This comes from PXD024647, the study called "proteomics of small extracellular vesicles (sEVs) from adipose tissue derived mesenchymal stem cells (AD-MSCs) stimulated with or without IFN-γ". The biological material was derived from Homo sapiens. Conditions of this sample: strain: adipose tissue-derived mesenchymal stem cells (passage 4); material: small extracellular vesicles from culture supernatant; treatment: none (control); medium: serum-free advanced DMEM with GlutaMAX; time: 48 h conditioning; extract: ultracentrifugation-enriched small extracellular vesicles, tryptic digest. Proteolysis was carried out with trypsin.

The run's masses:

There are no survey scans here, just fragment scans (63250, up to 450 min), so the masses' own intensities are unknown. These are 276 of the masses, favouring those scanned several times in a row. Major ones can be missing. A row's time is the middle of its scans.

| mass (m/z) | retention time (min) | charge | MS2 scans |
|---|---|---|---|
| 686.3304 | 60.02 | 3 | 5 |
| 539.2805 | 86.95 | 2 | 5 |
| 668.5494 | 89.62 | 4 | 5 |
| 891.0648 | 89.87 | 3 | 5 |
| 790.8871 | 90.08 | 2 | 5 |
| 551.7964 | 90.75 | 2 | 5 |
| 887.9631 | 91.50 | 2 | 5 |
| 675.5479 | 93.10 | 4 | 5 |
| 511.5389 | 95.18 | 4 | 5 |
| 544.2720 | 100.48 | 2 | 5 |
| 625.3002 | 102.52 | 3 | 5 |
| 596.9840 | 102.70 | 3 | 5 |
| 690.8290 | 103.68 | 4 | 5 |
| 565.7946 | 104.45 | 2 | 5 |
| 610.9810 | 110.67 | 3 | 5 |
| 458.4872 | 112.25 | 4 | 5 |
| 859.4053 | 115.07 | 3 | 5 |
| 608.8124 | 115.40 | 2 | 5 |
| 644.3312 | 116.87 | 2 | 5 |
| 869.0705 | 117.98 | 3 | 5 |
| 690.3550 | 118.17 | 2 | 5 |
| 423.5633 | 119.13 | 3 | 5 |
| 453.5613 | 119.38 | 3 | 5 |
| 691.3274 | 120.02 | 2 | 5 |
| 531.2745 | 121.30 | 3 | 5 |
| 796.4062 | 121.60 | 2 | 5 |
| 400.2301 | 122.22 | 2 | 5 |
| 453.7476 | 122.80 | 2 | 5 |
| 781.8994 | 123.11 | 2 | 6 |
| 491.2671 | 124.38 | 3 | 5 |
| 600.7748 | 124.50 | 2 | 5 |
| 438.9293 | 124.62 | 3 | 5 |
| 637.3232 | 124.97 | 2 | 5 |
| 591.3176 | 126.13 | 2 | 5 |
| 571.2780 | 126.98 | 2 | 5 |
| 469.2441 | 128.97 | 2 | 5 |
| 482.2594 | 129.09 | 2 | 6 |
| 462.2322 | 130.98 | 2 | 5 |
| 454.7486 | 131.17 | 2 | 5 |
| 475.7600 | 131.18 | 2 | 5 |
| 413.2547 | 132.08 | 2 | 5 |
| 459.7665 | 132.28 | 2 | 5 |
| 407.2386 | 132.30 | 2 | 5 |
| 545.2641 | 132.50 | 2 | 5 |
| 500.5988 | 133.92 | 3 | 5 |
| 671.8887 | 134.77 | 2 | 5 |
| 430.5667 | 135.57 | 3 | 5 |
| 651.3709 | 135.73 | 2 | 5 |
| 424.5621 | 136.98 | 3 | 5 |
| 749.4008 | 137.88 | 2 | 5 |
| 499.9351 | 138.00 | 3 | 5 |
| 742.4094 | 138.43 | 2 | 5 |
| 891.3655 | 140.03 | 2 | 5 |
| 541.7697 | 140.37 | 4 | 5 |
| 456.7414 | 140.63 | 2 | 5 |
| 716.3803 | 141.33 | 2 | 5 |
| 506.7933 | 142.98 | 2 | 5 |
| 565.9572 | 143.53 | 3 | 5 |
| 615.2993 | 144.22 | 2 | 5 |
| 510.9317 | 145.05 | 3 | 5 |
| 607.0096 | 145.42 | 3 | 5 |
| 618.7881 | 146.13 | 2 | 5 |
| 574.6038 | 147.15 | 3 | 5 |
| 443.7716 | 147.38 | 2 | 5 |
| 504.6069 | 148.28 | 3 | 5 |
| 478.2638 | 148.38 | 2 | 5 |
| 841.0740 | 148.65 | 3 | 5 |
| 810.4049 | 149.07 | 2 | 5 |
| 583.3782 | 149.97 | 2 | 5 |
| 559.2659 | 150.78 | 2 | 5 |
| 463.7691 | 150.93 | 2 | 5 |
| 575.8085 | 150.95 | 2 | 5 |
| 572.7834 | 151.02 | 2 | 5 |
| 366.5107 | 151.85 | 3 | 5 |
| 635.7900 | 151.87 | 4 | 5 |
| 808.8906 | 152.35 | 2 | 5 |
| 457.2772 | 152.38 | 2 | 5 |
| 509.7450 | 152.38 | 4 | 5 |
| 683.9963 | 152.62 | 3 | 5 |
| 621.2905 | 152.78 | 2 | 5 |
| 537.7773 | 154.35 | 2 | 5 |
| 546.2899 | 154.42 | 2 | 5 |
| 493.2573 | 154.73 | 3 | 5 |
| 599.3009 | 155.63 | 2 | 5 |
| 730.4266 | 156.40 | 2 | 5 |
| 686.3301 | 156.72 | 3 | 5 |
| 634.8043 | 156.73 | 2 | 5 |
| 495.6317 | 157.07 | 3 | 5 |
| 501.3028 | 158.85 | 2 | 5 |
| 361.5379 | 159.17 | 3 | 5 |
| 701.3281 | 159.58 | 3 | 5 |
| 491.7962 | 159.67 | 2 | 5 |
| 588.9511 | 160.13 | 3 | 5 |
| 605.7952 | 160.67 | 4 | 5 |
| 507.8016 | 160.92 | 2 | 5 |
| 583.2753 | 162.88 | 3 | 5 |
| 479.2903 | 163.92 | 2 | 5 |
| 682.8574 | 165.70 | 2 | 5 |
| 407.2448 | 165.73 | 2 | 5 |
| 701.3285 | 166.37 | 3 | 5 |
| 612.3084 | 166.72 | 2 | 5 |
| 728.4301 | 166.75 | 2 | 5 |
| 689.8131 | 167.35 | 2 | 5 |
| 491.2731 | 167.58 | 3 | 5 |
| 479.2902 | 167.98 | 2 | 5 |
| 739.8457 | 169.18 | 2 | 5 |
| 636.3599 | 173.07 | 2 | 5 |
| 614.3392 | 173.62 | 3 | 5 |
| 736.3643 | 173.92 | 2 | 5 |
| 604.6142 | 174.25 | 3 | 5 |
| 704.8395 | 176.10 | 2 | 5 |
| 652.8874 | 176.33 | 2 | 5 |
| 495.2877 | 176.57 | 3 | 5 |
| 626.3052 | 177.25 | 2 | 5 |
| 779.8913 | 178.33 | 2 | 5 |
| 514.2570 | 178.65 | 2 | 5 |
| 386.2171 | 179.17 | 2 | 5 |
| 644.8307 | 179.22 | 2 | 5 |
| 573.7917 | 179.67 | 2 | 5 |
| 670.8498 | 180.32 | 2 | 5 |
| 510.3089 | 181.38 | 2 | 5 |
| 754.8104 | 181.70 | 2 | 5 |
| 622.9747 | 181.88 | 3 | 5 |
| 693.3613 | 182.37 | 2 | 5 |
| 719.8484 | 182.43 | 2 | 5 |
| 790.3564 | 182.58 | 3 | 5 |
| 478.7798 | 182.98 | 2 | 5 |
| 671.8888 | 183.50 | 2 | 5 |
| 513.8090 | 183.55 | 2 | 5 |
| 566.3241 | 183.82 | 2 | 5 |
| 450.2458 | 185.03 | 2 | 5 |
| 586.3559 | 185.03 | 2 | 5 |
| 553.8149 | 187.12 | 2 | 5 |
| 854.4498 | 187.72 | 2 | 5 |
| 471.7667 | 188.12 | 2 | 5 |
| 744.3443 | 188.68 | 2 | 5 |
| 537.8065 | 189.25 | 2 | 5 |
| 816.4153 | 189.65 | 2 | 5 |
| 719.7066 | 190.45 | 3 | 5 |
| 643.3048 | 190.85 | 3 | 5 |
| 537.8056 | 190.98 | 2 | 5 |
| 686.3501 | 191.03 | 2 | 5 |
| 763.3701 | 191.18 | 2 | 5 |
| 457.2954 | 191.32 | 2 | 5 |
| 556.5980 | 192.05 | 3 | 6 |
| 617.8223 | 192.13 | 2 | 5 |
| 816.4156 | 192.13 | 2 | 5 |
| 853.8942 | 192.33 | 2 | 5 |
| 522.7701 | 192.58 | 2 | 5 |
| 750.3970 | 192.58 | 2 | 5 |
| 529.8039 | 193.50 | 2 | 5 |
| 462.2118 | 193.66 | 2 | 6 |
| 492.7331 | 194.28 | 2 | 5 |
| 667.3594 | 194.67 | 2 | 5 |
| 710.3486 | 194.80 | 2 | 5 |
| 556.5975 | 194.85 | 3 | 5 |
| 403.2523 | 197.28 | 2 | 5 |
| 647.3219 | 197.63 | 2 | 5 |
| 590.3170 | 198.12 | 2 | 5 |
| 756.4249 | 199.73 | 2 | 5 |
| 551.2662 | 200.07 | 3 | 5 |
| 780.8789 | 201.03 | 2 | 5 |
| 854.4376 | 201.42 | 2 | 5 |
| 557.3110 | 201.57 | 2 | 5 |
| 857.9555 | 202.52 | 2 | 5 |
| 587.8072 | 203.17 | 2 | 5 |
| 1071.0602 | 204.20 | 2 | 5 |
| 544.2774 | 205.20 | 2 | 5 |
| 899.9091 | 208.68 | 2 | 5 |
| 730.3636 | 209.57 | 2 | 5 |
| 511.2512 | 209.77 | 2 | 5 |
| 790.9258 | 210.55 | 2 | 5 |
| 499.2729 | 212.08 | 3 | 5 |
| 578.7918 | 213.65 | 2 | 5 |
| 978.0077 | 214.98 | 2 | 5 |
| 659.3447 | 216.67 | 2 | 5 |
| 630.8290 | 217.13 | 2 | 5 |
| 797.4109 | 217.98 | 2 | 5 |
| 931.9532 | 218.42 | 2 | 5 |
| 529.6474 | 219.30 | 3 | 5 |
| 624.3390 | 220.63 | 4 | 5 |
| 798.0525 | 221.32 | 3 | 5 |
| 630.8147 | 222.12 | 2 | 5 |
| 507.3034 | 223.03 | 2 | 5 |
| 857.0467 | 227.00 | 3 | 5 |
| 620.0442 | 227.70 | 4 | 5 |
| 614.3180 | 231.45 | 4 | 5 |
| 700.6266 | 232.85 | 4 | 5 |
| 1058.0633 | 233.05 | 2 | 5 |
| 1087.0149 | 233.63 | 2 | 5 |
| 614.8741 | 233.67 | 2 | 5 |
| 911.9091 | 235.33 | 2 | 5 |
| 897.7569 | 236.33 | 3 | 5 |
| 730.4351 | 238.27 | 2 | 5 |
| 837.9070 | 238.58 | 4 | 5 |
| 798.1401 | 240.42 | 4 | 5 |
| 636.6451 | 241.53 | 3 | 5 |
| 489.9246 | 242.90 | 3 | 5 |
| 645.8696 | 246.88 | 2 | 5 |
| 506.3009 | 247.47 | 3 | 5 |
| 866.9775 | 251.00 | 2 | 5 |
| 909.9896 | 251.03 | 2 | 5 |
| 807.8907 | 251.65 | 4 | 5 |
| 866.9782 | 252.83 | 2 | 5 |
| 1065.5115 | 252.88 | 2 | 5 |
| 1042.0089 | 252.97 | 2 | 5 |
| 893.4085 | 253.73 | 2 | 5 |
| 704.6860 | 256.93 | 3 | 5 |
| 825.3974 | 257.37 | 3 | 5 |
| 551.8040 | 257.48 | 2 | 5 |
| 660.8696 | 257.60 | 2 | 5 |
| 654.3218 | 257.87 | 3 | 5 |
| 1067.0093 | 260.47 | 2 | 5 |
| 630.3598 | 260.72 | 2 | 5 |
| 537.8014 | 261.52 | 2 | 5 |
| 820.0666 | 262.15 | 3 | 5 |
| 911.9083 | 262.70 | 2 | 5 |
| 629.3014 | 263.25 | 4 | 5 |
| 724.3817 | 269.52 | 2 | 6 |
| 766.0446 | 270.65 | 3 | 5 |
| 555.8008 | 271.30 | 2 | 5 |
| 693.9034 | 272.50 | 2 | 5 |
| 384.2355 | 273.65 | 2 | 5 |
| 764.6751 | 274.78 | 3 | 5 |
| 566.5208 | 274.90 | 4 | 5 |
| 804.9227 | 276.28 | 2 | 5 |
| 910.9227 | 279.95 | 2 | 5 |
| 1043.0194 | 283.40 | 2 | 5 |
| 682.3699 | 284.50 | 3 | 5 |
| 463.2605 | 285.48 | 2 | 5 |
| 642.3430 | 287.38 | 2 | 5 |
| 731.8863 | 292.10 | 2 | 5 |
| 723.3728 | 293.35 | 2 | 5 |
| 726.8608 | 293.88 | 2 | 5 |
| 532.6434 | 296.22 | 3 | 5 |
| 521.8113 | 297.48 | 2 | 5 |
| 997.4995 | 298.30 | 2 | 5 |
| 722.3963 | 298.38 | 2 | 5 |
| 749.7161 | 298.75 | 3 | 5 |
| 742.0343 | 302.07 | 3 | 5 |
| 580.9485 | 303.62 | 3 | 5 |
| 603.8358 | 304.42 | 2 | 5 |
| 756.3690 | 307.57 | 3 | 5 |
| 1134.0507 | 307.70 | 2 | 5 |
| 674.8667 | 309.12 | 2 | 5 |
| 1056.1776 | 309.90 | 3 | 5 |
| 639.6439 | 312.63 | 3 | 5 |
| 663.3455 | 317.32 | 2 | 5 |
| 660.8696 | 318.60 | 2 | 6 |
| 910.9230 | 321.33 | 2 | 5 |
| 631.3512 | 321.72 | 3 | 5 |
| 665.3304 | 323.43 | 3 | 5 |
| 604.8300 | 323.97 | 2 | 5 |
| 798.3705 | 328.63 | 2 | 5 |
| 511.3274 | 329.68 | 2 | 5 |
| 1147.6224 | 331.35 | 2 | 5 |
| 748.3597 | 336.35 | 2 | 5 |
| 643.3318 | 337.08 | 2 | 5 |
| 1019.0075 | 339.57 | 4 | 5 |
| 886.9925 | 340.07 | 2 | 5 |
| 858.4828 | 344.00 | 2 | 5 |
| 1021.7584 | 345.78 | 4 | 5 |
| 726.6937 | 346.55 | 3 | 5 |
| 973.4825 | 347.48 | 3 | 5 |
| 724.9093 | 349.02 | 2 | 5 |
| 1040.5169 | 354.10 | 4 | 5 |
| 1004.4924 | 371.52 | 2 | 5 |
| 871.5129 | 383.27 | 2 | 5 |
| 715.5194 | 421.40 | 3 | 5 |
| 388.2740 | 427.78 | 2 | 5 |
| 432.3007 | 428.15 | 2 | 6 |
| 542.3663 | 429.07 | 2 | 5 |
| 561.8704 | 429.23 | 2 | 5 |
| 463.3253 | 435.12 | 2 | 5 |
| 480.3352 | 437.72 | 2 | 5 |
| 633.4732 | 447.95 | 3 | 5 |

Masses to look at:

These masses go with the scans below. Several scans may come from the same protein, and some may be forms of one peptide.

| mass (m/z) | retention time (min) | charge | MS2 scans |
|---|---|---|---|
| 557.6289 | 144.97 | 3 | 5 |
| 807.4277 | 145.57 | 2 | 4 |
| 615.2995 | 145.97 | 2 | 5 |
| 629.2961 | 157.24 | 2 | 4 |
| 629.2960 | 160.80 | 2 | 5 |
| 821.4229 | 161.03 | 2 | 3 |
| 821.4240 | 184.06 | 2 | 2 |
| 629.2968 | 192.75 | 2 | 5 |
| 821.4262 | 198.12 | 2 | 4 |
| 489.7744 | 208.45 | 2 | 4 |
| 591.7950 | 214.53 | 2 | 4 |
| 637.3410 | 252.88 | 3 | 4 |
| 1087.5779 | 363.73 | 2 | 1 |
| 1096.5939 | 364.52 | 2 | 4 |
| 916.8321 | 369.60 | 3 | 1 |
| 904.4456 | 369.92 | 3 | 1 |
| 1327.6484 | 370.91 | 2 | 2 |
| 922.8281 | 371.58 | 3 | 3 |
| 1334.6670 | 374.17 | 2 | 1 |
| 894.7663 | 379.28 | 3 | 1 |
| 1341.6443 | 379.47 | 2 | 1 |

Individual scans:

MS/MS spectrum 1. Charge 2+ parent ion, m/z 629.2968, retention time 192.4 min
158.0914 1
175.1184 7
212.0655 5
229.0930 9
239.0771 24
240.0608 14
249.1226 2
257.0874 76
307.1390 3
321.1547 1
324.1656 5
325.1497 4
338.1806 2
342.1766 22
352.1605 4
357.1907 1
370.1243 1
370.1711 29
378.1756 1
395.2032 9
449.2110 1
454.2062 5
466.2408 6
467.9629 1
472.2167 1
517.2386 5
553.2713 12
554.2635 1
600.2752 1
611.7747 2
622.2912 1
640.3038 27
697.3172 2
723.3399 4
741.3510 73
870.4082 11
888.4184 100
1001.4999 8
Candidates: {"[Formyl]-NNLFTSSAGYR": "highly likely, 85%"}
From: Collagen alpha-3(VI) chain (COL6A3, P12111)
Identified fragments: 175.1184 y1 +R, 338.1806 y2 +Y, 395.2032 y3 +G, 466.2408 y4 +A, 553.2713 y5 +S, 640.3038 y6 +S, 741.3510 y7 +T, 888.4184 y8 +F, 1001.4999 y9 +L, 257.0874 b2 +[Formyl]-NN, 370.1711 b3 +L, 517.2386 b4 +F, 158.0914 y1-NH3, 321.1547 y2-NH3, 378.1756 y3-NH3, 449.2110 y4-NH3, 622.2912 y6-H2O, 723.3399 y7-H2O, 870.4082 y8-H2O, 239.0771 b2-H2O, 240.0608 b2-NH3, 352.1605 b3-H2O, 600.2752 b5-H2O, 229.0930 a2, 342.1766 a3, 249.1226 int(FT)

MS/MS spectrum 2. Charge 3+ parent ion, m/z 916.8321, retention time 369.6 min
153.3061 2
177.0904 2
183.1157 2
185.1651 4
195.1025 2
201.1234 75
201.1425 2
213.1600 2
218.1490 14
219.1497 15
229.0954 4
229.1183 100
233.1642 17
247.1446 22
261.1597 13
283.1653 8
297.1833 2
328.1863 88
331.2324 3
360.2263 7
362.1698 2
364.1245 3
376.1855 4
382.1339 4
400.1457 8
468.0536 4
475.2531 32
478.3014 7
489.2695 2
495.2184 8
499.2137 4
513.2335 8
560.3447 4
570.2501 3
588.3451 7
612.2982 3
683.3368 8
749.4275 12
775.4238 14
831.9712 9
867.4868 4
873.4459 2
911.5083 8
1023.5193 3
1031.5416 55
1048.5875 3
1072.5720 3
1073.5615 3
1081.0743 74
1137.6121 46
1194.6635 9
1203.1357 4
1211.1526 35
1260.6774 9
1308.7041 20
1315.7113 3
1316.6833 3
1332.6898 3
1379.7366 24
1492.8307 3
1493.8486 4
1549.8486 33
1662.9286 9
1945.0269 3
Candidates: {"DIVFLVD[Dehydrated]GSSALGLANFNAIRDFIAK": "about even, 60%", "DIVFLVDGS[Dehydrated]SALGLANFNAIRDFIAK": "less likely, 15%", "DIVFLVDGSS[Dehydrated]ALGLANFNAIRDFIAK": "less likely, 15%"}
From: Collagen alpha-3(VI) chain (COL6A3, P12111)
Identified fragments (first sequence): 218.1490 y2 +AK, 331.2324 y3 +I, 478.3014 y4 +F, 749.4275 y6 +RD, 1194.6635 y10, 1308.7041 y11 +N, 1379.7366 y12 +A, 1492.8307 y13 +L, 1549.8486 y14 +G, 775.4238 y14^2+, 1662.9286 y15 +L, 831.9712 y15^2+, 867.4868 y16^2+ +A, 1031.5416 y20^2+, 1081.0743 y21^2+ +V, 1137.6121 y22^2+ +L, 1211.1526 y23^2+ +F, 1260.6774 y24^2+ +V, 229.1183 b2 +DI, 328.1863 b3 +V, 475.2531 b4 +F, 588.3451 b5 +L, 1072.5720 y21-NH3^2+, 201.1234 a2, 560.3447 a5, 185.1651 int(IV-CO), 213.1600 int(IV), 219.1497 int(VF-CO), 233.1642 int(FL-CO), 247.1446 int(VF), 261.1597 int(FL), 360.2263 int(IVF), 376.1855 int(DFI)

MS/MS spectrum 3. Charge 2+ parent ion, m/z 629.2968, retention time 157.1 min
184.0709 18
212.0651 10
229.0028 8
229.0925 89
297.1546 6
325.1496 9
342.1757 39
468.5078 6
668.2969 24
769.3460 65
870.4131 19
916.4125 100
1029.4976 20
Candidates: {"NNLFTS[Formyl]SAGYR": "less likely, 20%", "NNLFTSS[Formyl]AGYR": "less likely, 20%"}
From: Collagen alpha-3(VI) chain (COL6A3, P12111), if the peptide is right
Identified fragments (first sequence): 668.2969 y6, 769.3460 y7 +T, 916.4125 y8 +F, 1029.4976 y9 +L, 229.0925 b2 +NN, 342.1757 b3 +L, 212.0651 b2-NH3, 325.1496 b3-NH3

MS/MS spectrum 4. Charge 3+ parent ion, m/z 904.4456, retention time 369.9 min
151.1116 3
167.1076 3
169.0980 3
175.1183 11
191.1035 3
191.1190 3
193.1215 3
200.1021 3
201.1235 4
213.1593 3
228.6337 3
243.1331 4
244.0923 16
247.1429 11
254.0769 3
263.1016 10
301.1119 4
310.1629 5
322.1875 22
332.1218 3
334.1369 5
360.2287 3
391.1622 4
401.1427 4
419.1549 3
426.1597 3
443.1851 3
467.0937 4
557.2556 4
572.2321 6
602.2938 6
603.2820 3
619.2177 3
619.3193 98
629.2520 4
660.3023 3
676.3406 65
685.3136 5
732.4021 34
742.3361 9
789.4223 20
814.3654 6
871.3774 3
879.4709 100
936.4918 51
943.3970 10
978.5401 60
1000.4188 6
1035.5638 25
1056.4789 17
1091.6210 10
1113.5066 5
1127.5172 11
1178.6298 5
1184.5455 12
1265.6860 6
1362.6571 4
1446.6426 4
Candidates: {"GADQAELE[Carbamidomethyl]EIAFDSSLVFIPAEFR": "less likely, 30%", "GADQAE[Carbamidomethyl]LEEIAFDSSLVFIPAEFR": "less likely, 25%", "GADQAELEE[Carbamidomethyl]IAFDSSLVFIPAEFR": "less likely, 15%"}
From: Collagen alpha-3(VI) chain (COL6A3, P12111), if the peptide is right
Identified fragments (first sequence): 175.1183 y1 +R, 322.1875 y2 +F, 619.3193 y5 +PAE, 310.1629 y5^2+, 732.4021 y6 +I, 879.4709 y7 +F, 978.5401 y8 +V, 1091.6210 y9 +L, 1265.6860 y11 +SS, 244.0923 b3 +GAD, 443.1851 b5 +QA, 572.2321 b6 +E, 685.3136 b7 +L, 871.3774 b8 +E[Carbamidomethyl], 1000.4188 b9 +E, 1113.5066 b10 +I, 1184.5455 b11 +A, 1446.6426 b13 +FD, 602.2938 y5-NH3, 426.1597 b5-NH3, 169.0980 int(PA), 200.1021 int(QA), 201.1235 int(SL), 213.1593 int(LV), 243.1331 int(EL), 247.1429 int(VF), 263.1016 int(FD), 334.1369 int(AFD), 360.2287 int(LVF)

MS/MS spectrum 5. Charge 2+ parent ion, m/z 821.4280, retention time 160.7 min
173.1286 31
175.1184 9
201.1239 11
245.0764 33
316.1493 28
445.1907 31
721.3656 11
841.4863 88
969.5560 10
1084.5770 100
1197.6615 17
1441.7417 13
Candidates: {"SLDEIS[Formyl]QPAQELKR": "highly likely, 90%"}
From: Collagen alpha-3(VI) chain (COL6A3, P12111)
Identified fragments: 175.1184 y1 +R, 841.4863 y7, 969.5560 y8 +Q, 1084.5770 y9 +S[Formyl], 1197.6615 y10 +I, 1441.7417 y12 +DE, 721.3656 y12^2+, 201.1239 b2 +SL, 316.1493 b3 +D, 445.1907 b4 +E, 173.1286 a2, 245.0764 int(DE)

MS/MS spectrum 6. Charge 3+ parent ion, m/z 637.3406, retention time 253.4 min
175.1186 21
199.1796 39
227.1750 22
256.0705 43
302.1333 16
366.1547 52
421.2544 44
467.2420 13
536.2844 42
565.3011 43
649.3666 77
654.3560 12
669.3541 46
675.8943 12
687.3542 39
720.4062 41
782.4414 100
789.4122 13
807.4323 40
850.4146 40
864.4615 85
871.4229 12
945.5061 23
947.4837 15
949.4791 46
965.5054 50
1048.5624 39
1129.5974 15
Candidates: {"KPLDGSALYTGSALDFVR": "almost certain, 99%"}
From: Collagen alpha-3(VI) chain (COL6A3, P12111)
Identified fragments: 175.1186 y1 +R, 421.2544 y3 +FV, 536.2844 y4 +D, 649.3666 y5 +L, 720.4062 y6 +A, 807.4323 y7 +S, 864.4615 y8 +G, 965.5054 y9 +T, 669.3541 b7, 782.4414 b8 +L, 945.5061 b9 +Y, 789.4122 y7-H2O, 947.4837 y9-H2O

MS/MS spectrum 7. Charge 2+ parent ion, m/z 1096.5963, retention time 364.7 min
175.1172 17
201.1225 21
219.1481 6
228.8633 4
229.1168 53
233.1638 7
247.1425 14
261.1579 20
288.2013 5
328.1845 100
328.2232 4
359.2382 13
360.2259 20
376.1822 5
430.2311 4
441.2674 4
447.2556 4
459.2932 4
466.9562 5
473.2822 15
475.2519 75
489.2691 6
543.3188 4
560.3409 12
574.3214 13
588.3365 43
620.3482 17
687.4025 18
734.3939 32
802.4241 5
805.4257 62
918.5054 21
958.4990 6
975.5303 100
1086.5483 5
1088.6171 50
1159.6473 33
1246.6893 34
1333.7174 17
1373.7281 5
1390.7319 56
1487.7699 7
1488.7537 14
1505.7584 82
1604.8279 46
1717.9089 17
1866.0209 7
Candidates: {"DIVFLVDGSSALGLANFNAIR": "highly likely, 90%"}
From: Collagen alpha-3(VI) chain (COL6A3, P12111)
Identified fragments: 175.1172 y1 +R, 288.2013 y2 +I, 359.2382 y3 +A, 473.2822 y4 +N, 620.3482 y5 +F, 734.3939 y6 +N, 805.4257 y7 +A, 918.5054 y8 +L, 975.5303 y9 +G, 1088.6171 y10 +L, 1159.6473 y11 +A, 1246.6893 y12 +S, 1333.7174 y13 +S, 1390.7319 y14 +G, 1505.7584 y15 +D, 1604.8279 y16 +V, 1717.9089 y17 +L, 229.1168 b2 +DI, 328.1845 b3 +V, 475.2519 b4 +F, 588.3365 b5 +L, 687.4025 b6 +V, 802.4241 b7 +D, 958.4990 y9-NH3, 1086.5483 b11-H2O, 201.1225 a2, 447.2556 a4, 560.3409 a5, 219.1481 int(VF-CO), 233.1638 int(FL-CO), 247.1425 int(VF), 261.1579 int(FL), 360.2259 int(IVF), 459.2932 int(VFLV)

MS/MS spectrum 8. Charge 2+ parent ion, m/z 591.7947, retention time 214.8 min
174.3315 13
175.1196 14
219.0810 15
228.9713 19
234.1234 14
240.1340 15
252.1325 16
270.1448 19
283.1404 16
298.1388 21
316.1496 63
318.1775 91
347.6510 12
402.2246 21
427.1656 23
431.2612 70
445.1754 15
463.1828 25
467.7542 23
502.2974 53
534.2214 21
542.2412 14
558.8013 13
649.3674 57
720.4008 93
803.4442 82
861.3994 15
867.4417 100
Candidates: {"[Formyl]-SSIM[Oxidation]AFAIGNK": "more likely than not, 75%", "SS[Formyl]IM[Oxidation]AFAIGNK": "less likely, 5%", "S[Formyl]SIM[Oxidation]AFAIGNK": "less likely, 5%"}
From: Collagen alpha-3(VI) chain (COL6A3, P12111)
Identified fragments (first sequence): 318.1775 y3 +GNK, 431.2612 y4 +I, 502.2974 y5 +A, 649.3674 y6 +F, 720.4008 y7 +A, 867.4417 y8 +M[Oxidation], 316.1496 b3 +[Formyl]-SSI, 463.1828 b4 +M[Oxidation], 534.2214 b5 +A, 803.4442 y8-CH4SO, 298.1388 b3-H2O, 445.1754 b4-H2O, 219.0810 int(M[Oxidation]A)

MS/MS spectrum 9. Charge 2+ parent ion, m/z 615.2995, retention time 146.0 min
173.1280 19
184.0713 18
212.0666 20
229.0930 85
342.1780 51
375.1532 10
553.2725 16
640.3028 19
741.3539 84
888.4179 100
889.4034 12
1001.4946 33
Relative to scan 1, the neutral mass is about 27.99 Da lighter. The peaks in common include scan 1's y5, y6, y7, y8 and y9. Moved by the same mass: that scan's b2 to 229.0930, b3 to 342.1780.
Candidates: {"NNLFTSSAGYR": "almost certain, 99%"}
From: Collagen alpha-3(VI) chain (COL6A3, P12111)
Identified fragments: 553.2725 y5, 640.3028 y6 +S, 741.3539 y7 +T, 888.4179 y8 +F, 1001.4946 y9 +L, 229.0930 b2 +NN, 342.1780 b3 +L, 212.0666 b2-NH3

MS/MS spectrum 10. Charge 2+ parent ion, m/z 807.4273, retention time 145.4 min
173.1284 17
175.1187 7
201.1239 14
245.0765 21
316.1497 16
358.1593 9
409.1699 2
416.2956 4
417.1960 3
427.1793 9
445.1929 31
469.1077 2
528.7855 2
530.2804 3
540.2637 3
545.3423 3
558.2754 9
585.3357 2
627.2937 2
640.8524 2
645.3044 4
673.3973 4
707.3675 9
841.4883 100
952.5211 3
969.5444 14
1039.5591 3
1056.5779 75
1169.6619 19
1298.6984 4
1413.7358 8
Relative to scan 5, this peptide measures about 28.00 Da lighter. The peaks in common include that scan's b2, b3, b4, y1, y7 and y8. Moved by the same mass, divided by the ion's charge: scan 5's y9 to 1056.5779, y10 to 1169.6619, y12 to 1413.7358, y12^2+ to 707.3675.
Candidates: {"SLDEISQPAQELKR": "almost certain, 99%"}
From: Collagen alpha-3(VI) chain (COL6A3, P12111)
Identified fragments: 175.1187 y1 +R, 416.2956 y3 +LK, 545.3423 y4 +E, 673.3973 y5 +Q, 841.4883 y7 +PA, 969.5444 y8 +Q, 1056.5779 y9 +S, 528.7855 y9^2+, 1169.6619 y10 +I, 585.3357 y10^2+, 1298.6984 y11 +E, 1413.7358 y12 +D, 707.3675 y12^2+, 201.1239 b2 +SL, 316.1497 b3 +D, 445.1929 b4 +E, 558.2754 b5 +I, 645.3044 b6 +S, 952.5211 y8-NH3, 1039.5591 y9-NH3, 640.8524 y11-H2O^2+, 427.1793 b4-H2O, 540.2637 b5-H2O, 627.2937 b6-H2O, 173.1284 a2, 417.1960 a4, 530.2804 a5, 245.0765 int(DE), 358.1593 int(LDE)

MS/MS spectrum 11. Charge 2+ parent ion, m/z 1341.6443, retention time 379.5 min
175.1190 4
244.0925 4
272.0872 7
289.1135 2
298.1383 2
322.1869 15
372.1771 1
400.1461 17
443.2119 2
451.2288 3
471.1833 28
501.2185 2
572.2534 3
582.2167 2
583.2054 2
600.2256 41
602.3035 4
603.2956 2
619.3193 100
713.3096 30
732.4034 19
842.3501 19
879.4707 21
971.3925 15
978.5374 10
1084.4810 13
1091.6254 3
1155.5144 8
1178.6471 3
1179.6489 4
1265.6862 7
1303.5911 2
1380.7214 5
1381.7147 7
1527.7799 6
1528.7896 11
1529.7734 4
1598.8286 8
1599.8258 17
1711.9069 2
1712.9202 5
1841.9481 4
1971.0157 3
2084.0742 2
Candidates: {"[Formyl]-GADQAELEEIAFDSSLVFIPAEFR": "highly likely, 90%"}
From: Collagen alpha-3(VI) chain (COL6A3, P12111)
Identified fragments: 175.1190 y1 +R, 322.1869 y2 +F, 451.2288 y3 +E, 619.3193 y5 +PA, 732.4034 y6 +I, 879.4707 y7 +F, 978.5374 y8 +V, 1091.6254 y9 +L, 1178.6471 y10 +S, 1265.6862 y11 +S, 1380.7214 y12 +D, 1527.7799 y13 +F, 1598.8286 y14 +A, 1711.9069 y15 +I, 272.0872 b3 +[Formyl]-GAD, 400.1461 b4 +Q, 471.1833 b5 +A, 600.2256 b6 +E, 713.3096 b7 +L, 842.3501 b8 +E, 971.3925 b9 +E, 1084.4810 b10 +I, 1155.5144 b11 +A, 582.2167 b6-H2O, 244.0925 a3, 298.1383 int(PAE), 372.1771 int(ELE), 443.2119 int(AELE), 501.2185 int(ELEE), 1179.6489 y10 13C, 1381.7147 y12 13C, 1528.7896 y13 13C

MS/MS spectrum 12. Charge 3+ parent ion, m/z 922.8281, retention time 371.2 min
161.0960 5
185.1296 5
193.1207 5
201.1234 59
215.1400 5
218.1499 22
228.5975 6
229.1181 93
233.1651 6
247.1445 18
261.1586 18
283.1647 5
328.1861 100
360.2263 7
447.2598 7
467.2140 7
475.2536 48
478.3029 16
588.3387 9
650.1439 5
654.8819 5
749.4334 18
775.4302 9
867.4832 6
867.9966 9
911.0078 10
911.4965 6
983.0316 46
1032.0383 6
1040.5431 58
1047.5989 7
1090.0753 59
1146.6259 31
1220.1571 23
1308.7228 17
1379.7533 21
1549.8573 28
Relative to scan 7, this peptide measures about 574.28 Da heavier. Shared peaks include scan 7's b2, b3, b4 and b5.
Candidates: {"DIVFLVDGSSALGLANFNAIRDFIAK": "highly likely, 90%"}
From: Collagen alpha-3(VI) chain (COL6A3, P12111)
Identified fragments: 218.1499 y2 +AK, 478.3029 y4 +FI, 749.4334 y6 +RD, 1047.5989 y9 +NAI, 1308.7228 y11 +NF, 1379.7533 y12 +A, 1549.8573 y14 +GL, 775.4302 y14^2+, 867.4832 y16^2+ +AL, 911.0078 y17^2+ +S, 983.0316 y19^2+ +GS, 1040.5431 y20^2+ +D, 1090.0753 y21^2+ +V, 1146.6259 y22^2+ +L, 1220.1571 y23^2+ +F, 229.1181 b2 +DI, 328.1861 b3 +V, 475.2536 b4 +F, 588.3387 b5 +L, 1032.0383 y20-NH3^2+, 201.1234 a2, 447.2598 a4, 185.1296 int(AL), 233.1651 int(FL-CO), 247.1445 int(VF), 261.1586 int(FL), 360.2263 int(IVF)

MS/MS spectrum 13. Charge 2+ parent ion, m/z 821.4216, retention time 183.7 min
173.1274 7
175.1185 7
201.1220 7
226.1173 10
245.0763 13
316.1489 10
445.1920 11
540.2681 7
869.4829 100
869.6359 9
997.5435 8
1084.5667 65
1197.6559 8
The same precursor as scan 5, but 23 min later. A modification may sit on another residue here, which would move the fragments between the two sites. Shared peaks include that scan's b2, b3, b4, y1, y9 and y10.
Candidates: {"SLDEISQPAQELK[Formyl]R": "highly likely, 85%"}
From: Collagen alpha-3(VI) chain (COL6A3, P12111)
Identified fragments: 175.1185 y1 +R, 869.4829 y7, 997.5435 y8 +Q, 1084.5667 y9 +S, 1197.6559 y10 +I, 201.1220 b2 +SL, 316.1489 b3 +D, 445.1920 b4 +E, 540.2681 b5-H2O, 173.1274 a2, 226.1173 int(QP), 245.0763 int(DE)

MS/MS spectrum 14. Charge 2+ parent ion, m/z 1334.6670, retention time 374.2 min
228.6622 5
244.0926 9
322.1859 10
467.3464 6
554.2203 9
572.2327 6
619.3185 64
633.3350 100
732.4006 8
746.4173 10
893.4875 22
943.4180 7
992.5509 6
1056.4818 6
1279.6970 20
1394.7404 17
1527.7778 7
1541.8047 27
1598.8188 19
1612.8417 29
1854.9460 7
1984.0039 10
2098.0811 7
Candidates: {"GADQAELEEIAFDSSLVFIPAE[Methyl]FR": "highly likely, 85%"}
From: Collagen alpha-3(VI) chain (COL6A3, P12111)
Identified fragments: 322.1859 y2 +FR, 633.3350 y5 +PAE[Methyl], 746.4173 y6 +I, 893.4875 y7 +F, 992.5509 y8 +V, 1279.6970 y11 +SSL, 1394.7404 y12 +D, 1541.8047 y13 +F, 1612.8417 y14 +A, 1854.9460 y16 +EI, 1984.0039 y17 +E, 244.0926 b3 +GAD, 572.2327 b6 +QAE, 943.4180 b9 +LEE, 1056.4818 b10 +I, 554.2203 b6-H2O

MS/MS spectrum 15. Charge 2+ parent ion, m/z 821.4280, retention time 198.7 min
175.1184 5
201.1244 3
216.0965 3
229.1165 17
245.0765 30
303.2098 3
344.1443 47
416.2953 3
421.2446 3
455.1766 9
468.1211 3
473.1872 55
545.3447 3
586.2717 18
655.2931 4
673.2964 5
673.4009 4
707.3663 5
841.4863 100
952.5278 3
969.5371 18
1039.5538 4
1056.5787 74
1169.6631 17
Same precursor as scan 5, but 38 min later. A modification may sit on another residue here, which would move the fragments between the two sites. The peaks in common include that scan's y1, y7 and y8.
Candidates: {"[Formyl]-SLDEISQPAQELKR": "highly likely, 85%"}
From: Collagen alpha-3(VI) chain (COL6A3, P12111)
Identified fragments: 175.1184 y1 +R, 303.2098 y2 +K, 416.2953 y3 +L, 545.3447 y4 +E, 673.4009 y5 +Q, 841.4863 y7 +PA, 421.2446 y7^2+, 969.5371 y8 +Q, 1056.5787 y9 +S, 1169.6631 y10 +I, 707.3663 y12^2+ +DE, 229.1165 b2 +[Formyl]-SL, 344.1443 b3 +D, 473.1872 b4 +E, 586.2717 b5 +I, 673.2964 b6 +S, 952.5278 y8-NH3, 1039.5538 y9-NH3, 455.1766 b4-H2O, 655.2931 b6-H2O, 201.1244 a2, 216.0965 int(SQ), 245.0765 int(DE)

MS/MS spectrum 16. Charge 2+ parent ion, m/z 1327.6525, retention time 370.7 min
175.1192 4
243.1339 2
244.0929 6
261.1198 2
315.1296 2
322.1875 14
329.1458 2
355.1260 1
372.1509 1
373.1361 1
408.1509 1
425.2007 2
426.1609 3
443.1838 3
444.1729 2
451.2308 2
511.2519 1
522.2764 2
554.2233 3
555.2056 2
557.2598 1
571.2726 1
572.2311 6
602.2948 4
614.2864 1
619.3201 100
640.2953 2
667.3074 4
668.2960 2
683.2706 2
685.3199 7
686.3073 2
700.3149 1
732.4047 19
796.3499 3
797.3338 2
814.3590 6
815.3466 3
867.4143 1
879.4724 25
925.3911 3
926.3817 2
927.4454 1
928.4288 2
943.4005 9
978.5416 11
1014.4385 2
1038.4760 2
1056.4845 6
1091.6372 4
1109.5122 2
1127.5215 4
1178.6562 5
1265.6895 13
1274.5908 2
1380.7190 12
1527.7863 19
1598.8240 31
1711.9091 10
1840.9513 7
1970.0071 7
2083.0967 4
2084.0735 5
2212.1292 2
Relative to scan 14, the neutral mass is about 14.03 Da lighter. Shared peaks include scan 14's b3, b6, b9, b10 and y2. Moved by the same mass: scan 14's y5 to 619.3201, y6 to 732.4047, y7 to 879.4724, y8 to 978.5416, y11 to 1265.6895.
Candidates: {"GADQAELEEIAFDSSLVFIPAEFR": "almost certain, 99%"}
From: Collagen alpha-3(VI) chain (COL6A3, P12111)
Identified fragments: 175.1192 y1 +R, 322.1875 y2 +F, 451.2308 y3 +E, 619.3201 y5 +PA, 732.4047 y6 +I, 879.4724 y7 +F, 978.5416 y8 +V, 1178.6562 y10 +SL, 1265.6895 y11 +S, 1380.7190 y12 +D, 1527.7863 y13 +F, 1598.8240 y14 +A, 1711.9091 y15 +I, 1840.9513 y16 +E, 1970.0071 y17 +E, 2212.1292 y19 +EL, 244.0929 b3 +GAD, 372.1509 b4 +Q, 572.2311 b6 +AE, 685.3199 b7 +L, 814.3590 b8 +E, 943.4005 b9 +E, 1056.4845 b10 +I, 1127.5215 b11 +A, 1274.5908 b12 +F, 602.2948 y5-NH3, 355.1260 b4-NH3, 426.1609 b5-NH3, 554.2233 b6-H2O, 555.2056 b6-NH3, 667.3074 b7-H2O, 668.2960 b7-NH3, 796.3499 b8-H2O, 797.3338 b8-NH3, 925.3911 b9-H2O, 926.3817 b9-NH3, 1038.4760 b10-H2O, 1109.5122 b11-H2O, 243.1339 int(EL), 315.1296 int(ADQ), 329.1458 int(QAE), 444.1729 int(DQAE)

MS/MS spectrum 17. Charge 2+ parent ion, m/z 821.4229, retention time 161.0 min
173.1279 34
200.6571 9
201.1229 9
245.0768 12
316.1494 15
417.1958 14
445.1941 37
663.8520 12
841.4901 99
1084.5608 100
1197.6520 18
Candidates: {"SLDEIS[Formyl]QPAQELKR": "about even, 40%"}
From: Collagen alpha-3(VI) chain (COL6A3, P12111), if the peptide is right
Identified fragments: 841.4901 y7, 1084.5608 y9 +S[Formyl]Q, 1197.6520 y10 +I, 663.8520 y11^2+ +E, 201.1229 b2 +SL, 316.1494 b3 +D, 445.1941 b4 +E, 173.1279 a2, 417.1958 a4, 245.0768 int(DE)

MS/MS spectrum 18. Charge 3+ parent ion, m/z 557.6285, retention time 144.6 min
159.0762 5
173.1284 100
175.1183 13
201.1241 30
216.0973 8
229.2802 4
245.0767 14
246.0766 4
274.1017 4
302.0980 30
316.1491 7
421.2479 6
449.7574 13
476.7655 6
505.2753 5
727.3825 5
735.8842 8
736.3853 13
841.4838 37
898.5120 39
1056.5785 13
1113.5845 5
Candidates: {"SLDE[Carbamidomethyl]ISQPAQELKR": "less likely, 25%", "SLDEISQPAQE[Carbamidomethyl]LKR": "less likely, 5%"}
From: Collagen alpha-3(VI) chain (COL6A3, P12111), if the peptide is right
Identified fragments (first sequence): 175.1183 y1 +R, 841.4838 y7, 421.2479 y7^2+, 1056.5785 y9 +SQ, 735.8842 y12^2+ +DE[Carbamidomethyl]I, 201.1241 b2 +SL, 316.1491 b3 +D, 476.7655 y8-NH3^2+, 173.1284 a2, 216.0973 int(SQ), 274.1017 int(DE[Carbamidomethyl]-CO), 302.0980 int(DE[Carbamidomethyl]), 736.3853 y12^2+ 13C

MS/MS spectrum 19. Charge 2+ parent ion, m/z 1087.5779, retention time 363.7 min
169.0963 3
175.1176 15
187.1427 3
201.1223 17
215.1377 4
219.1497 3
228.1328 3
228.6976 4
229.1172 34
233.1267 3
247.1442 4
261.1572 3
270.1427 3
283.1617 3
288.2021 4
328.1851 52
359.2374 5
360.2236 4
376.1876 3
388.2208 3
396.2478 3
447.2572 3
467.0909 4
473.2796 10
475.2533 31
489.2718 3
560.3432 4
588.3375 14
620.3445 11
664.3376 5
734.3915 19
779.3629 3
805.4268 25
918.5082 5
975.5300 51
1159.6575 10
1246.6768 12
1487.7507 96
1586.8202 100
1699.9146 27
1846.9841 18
Compared with scan 7, the neutral mass is about 18.04 Da lighter. Recurring here: scan 7's y4, y5, y6, y7, y8, y9, y11 and y12. Moved by the same mass: scan 7's y15 to 1487.7507, y16 to 1586.8202.
Candidates: {"DIVFLVD[Dehydrated]GSSALGLANFNAIR": "more likely than not, 70%", "DIVFLVDGS[Dehydrated]SALGLANFNAIR": "less likely, 15%"}
From: Collagen alpha-3(VI) chain (COL6A3, P12111)
Identified fragments (first sequence): 175.1176 y1 +R, 288.2021 y2 +I, 359.2374 y3 +A, 473.2796 y4 +N, 620.3445 y5 +F, 734.3915 y6 +N, 805.4268 y7 +A, 918.5082 y8 +L, 975.5300 y9 +G, 1159.6575 y11 +AL, 1246.6768 y12 +S, 1487.7507 y15 +D[Dehydrated]GS, 1586.8202 y16 +V, 1699.9146 y17 +L, 1846.9841 y18 +F, 229.1172 b2 +DI, 328.1851 b3 +V, 475.2533 b4 +F, 588.3375 b5 +L, 201.1223 a2, 447.2572 a4, 560.3432 a5, 219.1497 int(VF-CO), 247.1442 int(VF), 261.1572 int(FL), 360.2236 int(IVF)

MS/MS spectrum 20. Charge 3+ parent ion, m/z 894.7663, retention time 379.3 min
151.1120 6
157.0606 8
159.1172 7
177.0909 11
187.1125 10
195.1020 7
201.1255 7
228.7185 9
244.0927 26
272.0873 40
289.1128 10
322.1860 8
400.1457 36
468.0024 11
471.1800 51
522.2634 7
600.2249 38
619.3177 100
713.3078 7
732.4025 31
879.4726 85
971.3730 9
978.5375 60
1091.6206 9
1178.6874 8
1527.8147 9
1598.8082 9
The same neutral mass as scan 11, at another charge and at about the same time. Shared peaks include scan 11's b7, y2, y5, y6, y7, y8, y9 and y14.
Candidates: {"[Formyl]-GADQAELEEIAFDSSLVFIPAEFR": "highly likely, 90%"}
From: Collagen alpha-3(VI) chain (COL6A3, P12111)
Identified fragments: 322.1860 y2 +FR, 522.2634 y4 +AE, 619.3177 y5 +P, 732.4025 y6 +I, 879.4726 y7 +F, 978.5375 y8 +V, 1091.6206 y9 +L, 1598.8082 y14, 157.0606 b2 +[Formyl]-GA, 272.0873 b3 +D, 400.1457 b4 +Q, 471.1800 b5 +A, 600.2249 b6 +E, 713.3078 b7 +L, 244.0927 a3

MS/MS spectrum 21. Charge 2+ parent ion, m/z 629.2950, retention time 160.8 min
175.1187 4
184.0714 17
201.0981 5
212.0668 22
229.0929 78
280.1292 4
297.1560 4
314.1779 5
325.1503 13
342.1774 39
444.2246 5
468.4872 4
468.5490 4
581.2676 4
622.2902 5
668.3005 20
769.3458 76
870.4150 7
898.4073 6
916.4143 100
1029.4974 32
Against scan 9, this peptide measures about 27.99 Da heavier. Recurring here: scan 9's b2 and b3. Shifted by that mass: scan 9's y5 to 581.2676, y6 to 668.3005, y7 to 769.3458, y8 to 916.4143, y9 to 1029.4974.
Candidates: {"NNLFTSS[Formyl]AGYR": "more likely than not, 80%"}
From: Collagen alpha-3(VI) chain (COL6A3, P12111), if the peptide is right
Identified fragments: 175.1187 y1 +R, 581.2676 y5, 668.3005 y6 +S, 769.3458 y7 +T, 916.4143 y8 +F, 1029.4974 y9 +L, 229.0929 b2 +NN, 342.1774 b3 +L, 898.4073 y8-H2O, 212.0668 b2-NH3, 325.1503 b3-NH3, 201.0981 a2

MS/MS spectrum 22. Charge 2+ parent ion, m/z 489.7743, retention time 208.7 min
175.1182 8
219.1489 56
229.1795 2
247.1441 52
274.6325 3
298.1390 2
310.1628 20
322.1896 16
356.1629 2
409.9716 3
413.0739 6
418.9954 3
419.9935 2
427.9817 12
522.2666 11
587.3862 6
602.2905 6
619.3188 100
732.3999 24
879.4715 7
Against scan 16, this peptide measures about 1675.76 Da lighter. Recurring here: scan 16's y1, y2, y5, y6 and y7.
Candidates: {"VFIPAEFR": "almost certain, 99%"}
From: Collagen alpha-3(VI) chain (COL6A3, P12111)
Identified fragments: 175.1182 y1 +R, 322.1896 y2 +F, 522.2666 y4 +AE, 619.3188 y5 +P, 310.1628 y5^2+, 732.3999 y6 +I, 879.4715 y7 +F, 247.1441 b2 +VF, 602.2905 y5-NH3, 219.1489 a2, 298.1390 int(PAE)

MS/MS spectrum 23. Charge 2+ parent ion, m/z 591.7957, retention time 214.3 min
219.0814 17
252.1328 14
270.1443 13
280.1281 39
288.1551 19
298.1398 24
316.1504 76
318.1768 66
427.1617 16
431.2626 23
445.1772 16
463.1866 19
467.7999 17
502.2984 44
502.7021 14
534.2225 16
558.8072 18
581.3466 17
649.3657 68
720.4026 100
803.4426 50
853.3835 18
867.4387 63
Candidates: {"[Formyl]-SSIM[Oxidation]AFAIGNK": "more likely than not, 80%"}
From: Collagen alpha-3(VI) chain (COL6A3, P12111), if the peptide is right
Identified fragments: 318.1768 y3 +GNK, 431.2626 y4 +I, 502.2984 y5 +A, 649.3657 y6 +F, 720.4026 y7 +A, 867.4387 y8 +M[Oxidation], 316.1504 b3 +[Formyl]-SSI, 463.1866 b4 +M[Oxidation], 534.2225 b5 +A, 803.4426 y8-CH4SO, 298.1398 b3-H2O, 445.1772 b4-H2O, 288.1551 a3, 219.0814 int(M[Oxidation]A)

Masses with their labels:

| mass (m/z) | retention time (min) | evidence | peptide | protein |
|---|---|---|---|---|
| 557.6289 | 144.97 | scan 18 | SLDE[Carbamidomethyl]ISQPAQELKR (only a guess) | COL6A3, if the peptide is right |
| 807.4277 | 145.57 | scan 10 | SLDEISQPAQELKR | COL6A3 |
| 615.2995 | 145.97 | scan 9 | NNLFTSSAGYR | COL6A3 |
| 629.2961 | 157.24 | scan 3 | NNLFTS[Formyl]SAGYR (only a guess) | COL6A3, if the peptide is right |
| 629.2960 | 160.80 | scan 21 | NNLFTSS[Formyl]AGYR (uncertain) | COL6A3, if the peptide is right |
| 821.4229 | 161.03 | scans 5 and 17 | SLDEIS[Formyl]QPAQELKR | COL6A3 |
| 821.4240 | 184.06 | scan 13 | SLDEISQPAQELK[Formyl]R | COL6A3 |
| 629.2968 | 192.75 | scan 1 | [Formyl]-NNLFTSSAGYR | COL6A3 |
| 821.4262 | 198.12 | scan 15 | [Formyl]-SLDEISQPAQELKR | COL6A3 |
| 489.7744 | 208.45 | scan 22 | VFIPAEFR | COL6A3 |
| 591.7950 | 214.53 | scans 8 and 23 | [Formyl]-SSIM[Oxidation]AFAIGNK (uncertain) | COL6A3, if the peptide is right |
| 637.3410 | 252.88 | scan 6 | KPLDGSALYTGSALDFVR | COL6A3 |
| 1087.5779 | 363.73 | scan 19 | DIVFLVD[Dehydrated]GSSALGLANFNAIR (site uncertain) | COL6A3 |
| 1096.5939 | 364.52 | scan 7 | DIVFLVDGSSALGLANFNAIR | COL6A3 |
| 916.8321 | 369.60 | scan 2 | DIVFLVD[Dehydrated]GSSALGLANFNAIRDFIAK (site uncertain) | COL6A3 |
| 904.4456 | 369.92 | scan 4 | GADQAELE[Carbamidomethyl]EIAFDSSLVFIPAEFR (only a guess) | COL6A3, if the peptide is right |
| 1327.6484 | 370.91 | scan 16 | GADQAELEEIAFDSSLVFIPAEFR | COL6A3 |
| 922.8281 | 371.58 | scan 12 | DIVFLVDGSSALGLANFNAIRDFIAK | COL6A3 |
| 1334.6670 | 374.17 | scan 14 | GADQAELEEIAFDSSLVFIPAE[Methyl]FR | COL6A3 |
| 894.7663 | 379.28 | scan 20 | [Formyl]-GADQAELEEIAFDSSLVFIPAEFR | COL6A3 |
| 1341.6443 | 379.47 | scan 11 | [Formyl]-GADQAELEEIAFDSSLVFIPAEFR | COL6A3 |

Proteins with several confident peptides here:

- Scans 1, 2, 5, 6, 7, 8, 9, 10, 11, 12, 13, 14, 15, 16, 19, 20 and 22: 8 peptides of Collagen alpha-3(VI) chain (COL6A3, P12111). These scans cover residues 445-470, 516-544 and 561-609 of its 3177 residues. Scans 3, 4, 17, 18, 21 and 23 may belong here too.